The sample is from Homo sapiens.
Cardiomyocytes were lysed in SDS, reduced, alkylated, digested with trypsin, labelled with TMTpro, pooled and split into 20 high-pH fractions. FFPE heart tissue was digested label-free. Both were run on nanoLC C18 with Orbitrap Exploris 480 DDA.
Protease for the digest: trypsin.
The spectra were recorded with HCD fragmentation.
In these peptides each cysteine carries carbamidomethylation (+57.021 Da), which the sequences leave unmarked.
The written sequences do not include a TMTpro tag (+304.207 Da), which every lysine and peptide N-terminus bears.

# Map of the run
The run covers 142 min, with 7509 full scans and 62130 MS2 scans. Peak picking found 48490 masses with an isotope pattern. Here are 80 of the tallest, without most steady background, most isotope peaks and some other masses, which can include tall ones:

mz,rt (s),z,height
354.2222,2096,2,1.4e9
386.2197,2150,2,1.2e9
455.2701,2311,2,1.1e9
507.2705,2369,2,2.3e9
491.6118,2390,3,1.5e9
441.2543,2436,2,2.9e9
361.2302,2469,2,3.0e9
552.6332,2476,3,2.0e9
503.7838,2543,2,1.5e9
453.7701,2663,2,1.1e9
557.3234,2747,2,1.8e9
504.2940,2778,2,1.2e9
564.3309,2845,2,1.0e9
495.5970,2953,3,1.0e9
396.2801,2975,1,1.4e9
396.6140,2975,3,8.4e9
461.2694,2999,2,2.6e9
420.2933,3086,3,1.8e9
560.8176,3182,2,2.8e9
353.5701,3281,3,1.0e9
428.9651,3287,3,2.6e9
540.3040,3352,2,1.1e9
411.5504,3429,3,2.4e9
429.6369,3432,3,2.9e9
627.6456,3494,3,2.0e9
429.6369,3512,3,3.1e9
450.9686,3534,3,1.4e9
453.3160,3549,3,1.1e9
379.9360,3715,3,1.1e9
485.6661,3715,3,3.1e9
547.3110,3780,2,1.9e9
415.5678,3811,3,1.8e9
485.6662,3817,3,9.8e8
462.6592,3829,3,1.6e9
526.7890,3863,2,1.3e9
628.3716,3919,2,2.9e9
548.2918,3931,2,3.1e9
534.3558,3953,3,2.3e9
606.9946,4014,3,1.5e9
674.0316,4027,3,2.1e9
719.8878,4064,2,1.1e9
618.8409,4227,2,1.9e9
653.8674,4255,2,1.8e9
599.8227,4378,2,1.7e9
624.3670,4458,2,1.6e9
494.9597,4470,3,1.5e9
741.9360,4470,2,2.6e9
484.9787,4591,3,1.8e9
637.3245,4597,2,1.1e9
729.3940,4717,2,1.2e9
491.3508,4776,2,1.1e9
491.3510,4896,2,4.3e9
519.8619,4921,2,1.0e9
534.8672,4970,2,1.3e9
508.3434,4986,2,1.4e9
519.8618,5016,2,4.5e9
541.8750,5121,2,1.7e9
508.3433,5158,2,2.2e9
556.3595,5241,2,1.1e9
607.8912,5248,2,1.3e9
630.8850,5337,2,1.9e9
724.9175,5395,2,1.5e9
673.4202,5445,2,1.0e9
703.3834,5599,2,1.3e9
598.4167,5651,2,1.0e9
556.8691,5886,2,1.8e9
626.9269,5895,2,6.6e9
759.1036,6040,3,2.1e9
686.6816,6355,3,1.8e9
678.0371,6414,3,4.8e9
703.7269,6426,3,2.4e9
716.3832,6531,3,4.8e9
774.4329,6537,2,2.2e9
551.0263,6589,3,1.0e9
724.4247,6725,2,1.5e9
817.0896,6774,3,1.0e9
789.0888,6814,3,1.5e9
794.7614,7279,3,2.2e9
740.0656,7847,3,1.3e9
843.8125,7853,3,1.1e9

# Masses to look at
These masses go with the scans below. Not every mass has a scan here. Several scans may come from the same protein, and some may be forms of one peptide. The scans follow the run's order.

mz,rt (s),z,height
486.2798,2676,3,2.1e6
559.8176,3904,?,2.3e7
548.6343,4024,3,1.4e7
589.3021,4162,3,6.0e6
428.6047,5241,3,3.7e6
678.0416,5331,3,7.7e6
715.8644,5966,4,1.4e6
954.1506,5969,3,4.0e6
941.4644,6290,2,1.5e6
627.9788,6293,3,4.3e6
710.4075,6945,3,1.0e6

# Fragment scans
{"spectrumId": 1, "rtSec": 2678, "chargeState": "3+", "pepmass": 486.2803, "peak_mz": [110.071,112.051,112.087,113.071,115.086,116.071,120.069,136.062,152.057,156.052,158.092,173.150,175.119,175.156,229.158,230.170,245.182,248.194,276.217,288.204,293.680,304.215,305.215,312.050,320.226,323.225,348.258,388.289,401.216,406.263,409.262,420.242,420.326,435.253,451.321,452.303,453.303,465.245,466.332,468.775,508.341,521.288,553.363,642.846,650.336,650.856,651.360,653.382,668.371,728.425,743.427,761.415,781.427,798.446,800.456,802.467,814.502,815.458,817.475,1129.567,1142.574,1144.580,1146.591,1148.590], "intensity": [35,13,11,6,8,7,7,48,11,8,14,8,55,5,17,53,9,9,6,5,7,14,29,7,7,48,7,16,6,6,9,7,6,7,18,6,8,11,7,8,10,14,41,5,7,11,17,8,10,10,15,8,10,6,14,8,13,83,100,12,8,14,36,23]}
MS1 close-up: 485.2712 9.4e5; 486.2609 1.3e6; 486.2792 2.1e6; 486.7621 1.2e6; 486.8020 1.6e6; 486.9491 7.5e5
Annotated peaks: 175.119 [y1], 305.215 [tag ion], 304.215 [y2²⁺], 158.092 [y1-NH3], 521.288 [b2], 112.087 [imm. R-NH3], 468.775 [y5²⁺], 650.336 [b3], 406.263 [b1]
Best match: TDEAEKR (90%)

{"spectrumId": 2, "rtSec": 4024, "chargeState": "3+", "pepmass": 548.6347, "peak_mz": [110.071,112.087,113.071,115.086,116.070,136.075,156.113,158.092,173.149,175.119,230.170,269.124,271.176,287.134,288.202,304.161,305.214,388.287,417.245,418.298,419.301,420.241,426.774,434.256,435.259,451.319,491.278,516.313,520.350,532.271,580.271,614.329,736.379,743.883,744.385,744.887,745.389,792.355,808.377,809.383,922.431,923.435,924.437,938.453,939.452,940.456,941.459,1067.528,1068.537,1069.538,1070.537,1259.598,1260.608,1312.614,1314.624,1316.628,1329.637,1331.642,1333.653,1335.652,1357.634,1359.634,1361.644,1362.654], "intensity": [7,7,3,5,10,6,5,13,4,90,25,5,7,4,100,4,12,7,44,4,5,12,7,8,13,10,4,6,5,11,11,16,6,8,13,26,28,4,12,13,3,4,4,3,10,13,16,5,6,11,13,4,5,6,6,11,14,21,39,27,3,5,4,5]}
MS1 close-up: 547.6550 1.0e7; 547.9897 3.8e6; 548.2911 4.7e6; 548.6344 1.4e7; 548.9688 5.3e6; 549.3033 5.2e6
Annotated peaks: 175.119 [y1], 417.245 [y3], 614.329 [b5²⁺], 158.092 [y1-NH3], 305.214 [tag ion], 420.241 [b1], 532.271 [y4], 426.774 [b2²⁺], 112.087 [imm. R-NH3], 792.355 [y6], 304.161 [y2], 287.134 [y2-NH3]
Best match: DKMEDIER (99%)

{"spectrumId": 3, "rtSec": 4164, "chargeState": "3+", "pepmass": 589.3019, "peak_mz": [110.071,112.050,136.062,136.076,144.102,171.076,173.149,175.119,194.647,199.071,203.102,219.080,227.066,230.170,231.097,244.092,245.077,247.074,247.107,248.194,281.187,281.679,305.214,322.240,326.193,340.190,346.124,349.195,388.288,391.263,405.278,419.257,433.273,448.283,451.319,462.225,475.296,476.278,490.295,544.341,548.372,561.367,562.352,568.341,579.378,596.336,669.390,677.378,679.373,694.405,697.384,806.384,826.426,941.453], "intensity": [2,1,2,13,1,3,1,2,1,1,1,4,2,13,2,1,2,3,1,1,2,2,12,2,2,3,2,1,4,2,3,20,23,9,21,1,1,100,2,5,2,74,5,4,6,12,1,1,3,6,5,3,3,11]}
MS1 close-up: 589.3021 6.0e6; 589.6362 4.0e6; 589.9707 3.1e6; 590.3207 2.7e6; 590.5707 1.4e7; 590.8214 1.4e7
Annotated peaks: 561.367 [y2-H2O], 433.273 [b1], 451.319 [y1], 136.076 [imm. Y], 596.336 [b2], 305.214 [tag ion], 941.453 [b5], 579.378 [y2], 694.405 [y3], 562.352 [y2-NH3], 697.384 [b3], 568.341 [a2], 679.373 [b3-H2O], 405.278 [a1], 826.426 [b4], 346.124 [int TED], 281.679 [y2-NH3²⁺], 677.378 [y3-NH3], 669.390 [a3], 462.225 [y5-NH3²⁺]
Best match: QYTEDMDQK (99%)

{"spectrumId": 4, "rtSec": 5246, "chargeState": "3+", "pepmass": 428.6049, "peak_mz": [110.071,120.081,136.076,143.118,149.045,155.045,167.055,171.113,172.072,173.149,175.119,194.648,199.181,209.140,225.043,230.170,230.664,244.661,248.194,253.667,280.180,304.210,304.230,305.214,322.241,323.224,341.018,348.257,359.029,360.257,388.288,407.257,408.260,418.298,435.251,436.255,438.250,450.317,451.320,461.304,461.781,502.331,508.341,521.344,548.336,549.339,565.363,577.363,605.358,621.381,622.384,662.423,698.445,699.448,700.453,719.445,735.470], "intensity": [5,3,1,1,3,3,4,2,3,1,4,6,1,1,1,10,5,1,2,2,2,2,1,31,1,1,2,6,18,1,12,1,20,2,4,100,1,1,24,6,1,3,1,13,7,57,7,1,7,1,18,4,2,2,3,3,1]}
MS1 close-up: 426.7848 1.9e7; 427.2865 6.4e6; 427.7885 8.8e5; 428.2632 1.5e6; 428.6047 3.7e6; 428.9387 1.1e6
Annotated peaks: 436.255 [b1], 549.339 [b2], 305.214 [tag ion], 451.320 [y1], 408.260 [a1], 521.344 [a2], 171.113 [int LG], 735.470 [y5], 508.341 [y2], 143.118 [int LG-CO]
Best match: MLGGLGK (50%); alternatively MLGLGGK (30%)

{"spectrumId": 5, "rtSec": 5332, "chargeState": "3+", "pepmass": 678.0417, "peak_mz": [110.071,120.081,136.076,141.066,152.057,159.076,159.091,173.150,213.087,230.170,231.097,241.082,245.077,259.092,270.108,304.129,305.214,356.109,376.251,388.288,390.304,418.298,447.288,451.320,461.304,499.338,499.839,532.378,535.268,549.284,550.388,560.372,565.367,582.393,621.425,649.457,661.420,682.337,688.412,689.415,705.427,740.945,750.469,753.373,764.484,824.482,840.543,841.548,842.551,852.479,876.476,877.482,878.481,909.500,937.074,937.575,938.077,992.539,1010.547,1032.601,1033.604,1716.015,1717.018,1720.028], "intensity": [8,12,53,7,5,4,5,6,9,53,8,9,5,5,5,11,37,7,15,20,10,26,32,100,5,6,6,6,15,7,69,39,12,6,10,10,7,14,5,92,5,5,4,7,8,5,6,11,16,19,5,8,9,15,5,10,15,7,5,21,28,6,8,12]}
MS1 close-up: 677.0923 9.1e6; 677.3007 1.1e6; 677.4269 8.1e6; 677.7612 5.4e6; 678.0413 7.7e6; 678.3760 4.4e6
Annotated peaks: 451.320 [y1], 689.415 [b4], 550.388 [y2], 136.076 [imm. Y], 560.372 [b3], 305.214 [tag ion], 447.288 [b2], 852.479 [b5], 376.251 [b1], 909.500 [b6], 649.457 [y3], 241.082 [int EE-H2O], 213.087 [int TE-H2O], 764.484 [y4], 231.097 [int TE], 141.066 [int GT-H2O], 661.420 [a4], 992.539 [b7-H2O], 532.378 [a3], 1010.547 [b7], 824.482 [a5], 259.092 [int EE], 245.077 [int ED], 159.076 [int GT]
Best match: AAIEYGTEEDVVK (99%)

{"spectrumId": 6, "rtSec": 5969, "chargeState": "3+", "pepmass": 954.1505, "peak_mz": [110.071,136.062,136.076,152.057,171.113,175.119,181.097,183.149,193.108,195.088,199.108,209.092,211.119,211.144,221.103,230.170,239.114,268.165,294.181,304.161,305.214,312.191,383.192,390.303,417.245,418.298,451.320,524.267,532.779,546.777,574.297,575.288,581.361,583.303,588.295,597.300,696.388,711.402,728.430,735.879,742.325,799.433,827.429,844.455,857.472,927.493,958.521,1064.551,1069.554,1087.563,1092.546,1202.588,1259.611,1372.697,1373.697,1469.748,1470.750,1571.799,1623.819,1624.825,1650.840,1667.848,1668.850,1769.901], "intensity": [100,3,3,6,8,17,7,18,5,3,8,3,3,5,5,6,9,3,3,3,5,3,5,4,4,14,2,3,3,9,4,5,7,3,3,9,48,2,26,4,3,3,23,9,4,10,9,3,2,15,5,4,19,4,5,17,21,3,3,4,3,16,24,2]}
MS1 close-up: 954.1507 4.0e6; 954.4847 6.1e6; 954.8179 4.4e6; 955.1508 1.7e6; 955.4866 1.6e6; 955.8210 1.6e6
Annotated peaks: 110.071 [imm. H], 696.388 [b3], 728.430 [y6], 1668.850 [y15 iso1], 827.429 [b4], 1470.750 [y13 iso1], 1259.611 [y11], 183.149 [int PI-CO], 175.119 [y1], 1469.748 [y13], 1667.848 [y15], 1087.563 [y9], 418.298 [b1], 239.114 [int HT], 958.521 [y8], 546.777 [b6²⁺], 597.300 [b7²⁺], 171.113 [int IG], 199.108 [int TP], 181.097 [int TP-H2O], 581.361 [b2], 383.192 [int PIGD], 221.103 [int HT-H2O], 211.144 [int PI], 1373.697 [y12 iso1], 305.214 [tag ion], 1092.546 [b6], 1372.697 [y12], 417.245 [y3], 390.303 [a1], 857.472 [y7], 1202.588 [y10], 735.879 [b10-H2O²⁺], 312.191 [int TPI], 136.076 [imm. Y], 294.181 [int TPI-H2O], 799.433 [a4], 1064.551 [a6], 304.161 [y2], 588.295 [b7-H2O²⁺], 268.165 [int PIG], 211.119 [int HT-CO], 1069.554 [y9-H2O], 711.402 [y6-NH3]
Best match: LYDMQHTPTPIGDETEPTIIER (99%)

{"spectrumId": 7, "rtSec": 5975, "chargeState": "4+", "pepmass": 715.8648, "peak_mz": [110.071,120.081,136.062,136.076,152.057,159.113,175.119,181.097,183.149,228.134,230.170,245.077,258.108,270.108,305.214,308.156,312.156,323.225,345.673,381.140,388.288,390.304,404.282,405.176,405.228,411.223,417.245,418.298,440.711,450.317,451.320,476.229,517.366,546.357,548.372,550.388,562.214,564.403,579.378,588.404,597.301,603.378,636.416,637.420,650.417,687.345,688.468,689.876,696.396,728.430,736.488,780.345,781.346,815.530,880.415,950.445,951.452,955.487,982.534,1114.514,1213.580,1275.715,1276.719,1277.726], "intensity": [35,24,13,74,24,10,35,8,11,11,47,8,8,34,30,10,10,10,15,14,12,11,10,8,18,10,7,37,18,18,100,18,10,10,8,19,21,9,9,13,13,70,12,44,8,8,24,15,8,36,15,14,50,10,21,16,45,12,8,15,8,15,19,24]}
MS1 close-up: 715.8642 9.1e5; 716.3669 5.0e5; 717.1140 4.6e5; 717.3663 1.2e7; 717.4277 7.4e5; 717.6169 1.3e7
The same neutral mass as scan 6, in a different charge state and at about the same time. Recurring here: that scan's b1, b7²⁺, y1, y3 and y6.
Annotated peaks: 136.076 [imm. Y], 418.298 [b1], 728.430 [y6], 110.071 [imm. H], 175.119 [y1], 305.214 [tag ion], 597.301 [b7²⁺], 955.487 [b5], 390.304 [a1], 687.345 [b9-H2O²⁺], 417.245 [y3]
Best match: LYDMQHTPTPIGDETEPTIIER (90%)

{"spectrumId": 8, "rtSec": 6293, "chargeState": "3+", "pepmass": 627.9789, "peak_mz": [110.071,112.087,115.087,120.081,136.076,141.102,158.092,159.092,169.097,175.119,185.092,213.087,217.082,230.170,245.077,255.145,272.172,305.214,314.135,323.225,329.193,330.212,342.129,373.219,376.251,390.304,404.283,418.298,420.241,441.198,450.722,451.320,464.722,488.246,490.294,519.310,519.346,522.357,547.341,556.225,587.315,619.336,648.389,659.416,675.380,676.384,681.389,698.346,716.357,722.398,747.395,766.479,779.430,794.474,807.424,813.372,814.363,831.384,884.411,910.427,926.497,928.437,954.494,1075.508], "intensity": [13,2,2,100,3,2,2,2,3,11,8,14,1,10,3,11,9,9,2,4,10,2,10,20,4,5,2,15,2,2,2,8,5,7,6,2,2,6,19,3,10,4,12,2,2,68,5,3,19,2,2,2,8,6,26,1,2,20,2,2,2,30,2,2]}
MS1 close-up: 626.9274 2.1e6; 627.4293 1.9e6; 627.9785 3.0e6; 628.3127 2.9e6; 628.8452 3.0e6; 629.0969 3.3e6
Annotated peaks: 120.081 [imm. F], 676.384 [b3], 928.437 [y8], 807.424 [b4], 373.219 [y3], 831.384 [y7], 547.341 [b2], 716.357 [y6], 418.298 [b1], 213.087 [int PD], 648.389 [a3], 175.119 [y1], 255.145 [y2-NH3], 587.315 [y5], 342.129 [int PDE], 272.172 [y2], 305.214 [tag ion], 779.430 [a4], 185.092 [int PD-CO], 488.246 [y4], 390.304 [a1], 464.722 [y8²⁺], 556.225 [int PDEVD], 245.077 [int DE], 698.346 [y6-H2O], 926.497 [a5], 954.494 [b5], 441.198 [int PDEV], 519.346 [a2], 158.092 [y1-NH3], 1075.508 [y9], 112.087 [imm. R-NH3], 314.135 [int DTP], 814.363 [y7-NH3], 910.427 [y8-H2O], 217.082 [int DT], 813.372 [y7-H2O]
Best match: LEEMFPDEVDTPR (99%)

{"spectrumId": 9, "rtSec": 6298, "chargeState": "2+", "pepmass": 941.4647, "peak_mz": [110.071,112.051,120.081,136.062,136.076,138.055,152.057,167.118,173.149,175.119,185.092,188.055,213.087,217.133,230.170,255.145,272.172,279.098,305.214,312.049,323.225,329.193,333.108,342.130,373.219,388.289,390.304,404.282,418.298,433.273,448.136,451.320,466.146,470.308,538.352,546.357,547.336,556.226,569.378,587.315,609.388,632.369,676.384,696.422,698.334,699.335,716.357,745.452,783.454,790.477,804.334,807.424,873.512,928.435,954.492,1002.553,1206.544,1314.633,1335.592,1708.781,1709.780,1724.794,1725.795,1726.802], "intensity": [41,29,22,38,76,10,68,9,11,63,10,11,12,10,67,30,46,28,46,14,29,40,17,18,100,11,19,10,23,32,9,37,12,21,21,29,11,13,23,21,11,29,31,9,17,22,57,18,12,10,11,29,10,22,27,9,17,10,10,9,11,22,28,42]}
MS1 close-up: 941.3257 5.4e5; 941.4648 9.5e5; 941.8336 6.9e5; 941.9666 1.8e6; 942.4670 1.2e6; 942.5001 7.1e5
Same neutral mass as scan 8, in a different charge state and at about the same time. Shared peaks include scan 8's b4, b5, y1, y2, y3, y5, y6 and y8.
Annotated peaks: 373.219 [y3], 175.119 [y1], 716.357 [y6], 272.172 [y2], 305.214 [tag ion], 676.384 [b3], 255.145 [y2-NH3], 807.424 [b4], 954.492 [b5], 418.298 [b1], 120.081 [imm. F], 699.335 [y6-NH3], 928.435 [y8], 587.315 [y5], 390.304 [a1], 342.130 [int PDE], 1206.544 [y10], 556.226 [int PDEVD], 547.336 [b2], 1335.592 [y11]
Best match: LEEMFPDEVDTPR (99%)

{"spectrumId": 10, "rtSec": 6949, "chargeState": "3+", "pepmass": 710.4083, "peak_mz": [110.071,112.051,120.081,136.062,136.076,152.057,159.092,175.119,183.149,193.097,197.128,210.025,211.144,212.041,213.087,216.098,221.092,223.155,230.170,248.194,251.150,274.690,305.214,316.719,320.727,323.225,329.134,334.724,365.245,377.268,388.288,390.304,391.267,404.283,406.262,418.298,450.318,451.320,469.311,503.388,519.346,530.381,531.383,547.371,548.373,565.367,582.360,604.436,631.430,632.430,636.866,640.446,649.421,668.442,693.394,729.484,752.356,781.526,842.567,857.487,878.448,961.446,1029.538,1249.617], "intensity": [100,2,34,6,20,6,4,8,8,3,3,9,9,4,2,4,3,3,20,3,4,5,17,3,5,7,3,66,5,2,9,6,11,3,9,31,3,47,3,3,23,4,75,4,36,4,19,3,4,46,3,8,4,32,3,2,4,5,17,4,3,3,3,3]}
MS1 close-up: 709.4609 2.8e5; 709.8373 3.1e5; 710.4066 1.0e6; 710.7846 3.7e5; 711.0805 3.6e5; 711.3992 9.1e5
Annotated peaks: 110.071 [imm. H], 531.383 [b2], 334.724 [b3²⁺], 451.320 [y1], 120.081 [imm. F], 668.442 [b3], 418.298 [b1], 136.076 [imm. Y], 582.360 [y2], 305.214 [tag ion], 391.267 [b4²⁺], 640.446 [a3], 390.304 [a1], 781.526 [b4], 857.487 [y4], 251.150 [int LH], 693.394 [y3-NH3], 1029.538 [y6], 503.388 [a2], 469.311 [b6²⁺], 636.866 [b9²⁺], 223.155 [int LH-CO], 193.097 [int GY-CO], 1249.617 [y8], 221.092 [int GY]
Best match: LLHIVGYGDFQMK (99%)

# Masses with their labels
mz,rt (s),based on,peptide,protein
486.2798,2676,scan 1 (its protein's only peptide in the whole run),TDEAEKR,PHF12 (rests on one peptide)
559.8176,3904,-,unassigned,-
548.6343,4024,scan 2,DKMEDIER,SMC3
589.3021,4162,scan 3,QYTEDMDQK,MIOS
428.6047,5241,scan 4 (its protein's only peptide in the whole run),MLGGLGK (uncertain),"FAM25A, if the peptide is right (rests on one peptide)"
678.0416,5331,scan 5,AAIEYGTEEDVVK,NBEA
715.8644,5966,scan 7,LYDMQHTPTPIGDETEPTIIER,MIOS
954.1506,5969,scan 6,LYDMQHTPTPIGDETEPTIIER,MIOS
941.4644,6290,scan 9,LEEMFPDEVDTPR,TSR1
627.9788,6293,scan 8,LEEMFPDEVDTPR,TSR1
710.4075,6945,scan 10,LLHIVGYGDFQMK,TSR1

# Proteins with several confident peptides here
- Scans 3, 6 and 7: 2 peptides of GATOR2 complex protein MIOS (MIOS, Q9NXC5). These scans cover residues 295-316 and 435-443 of its 875 residues.
- Scans 8, 9 and 10: 2 peptides of Pre-rRNA-processing protein TSR1 homolog (TSR1, Q2NL82). These scans cover residues 288-300 and 480-492 of its 804 residues.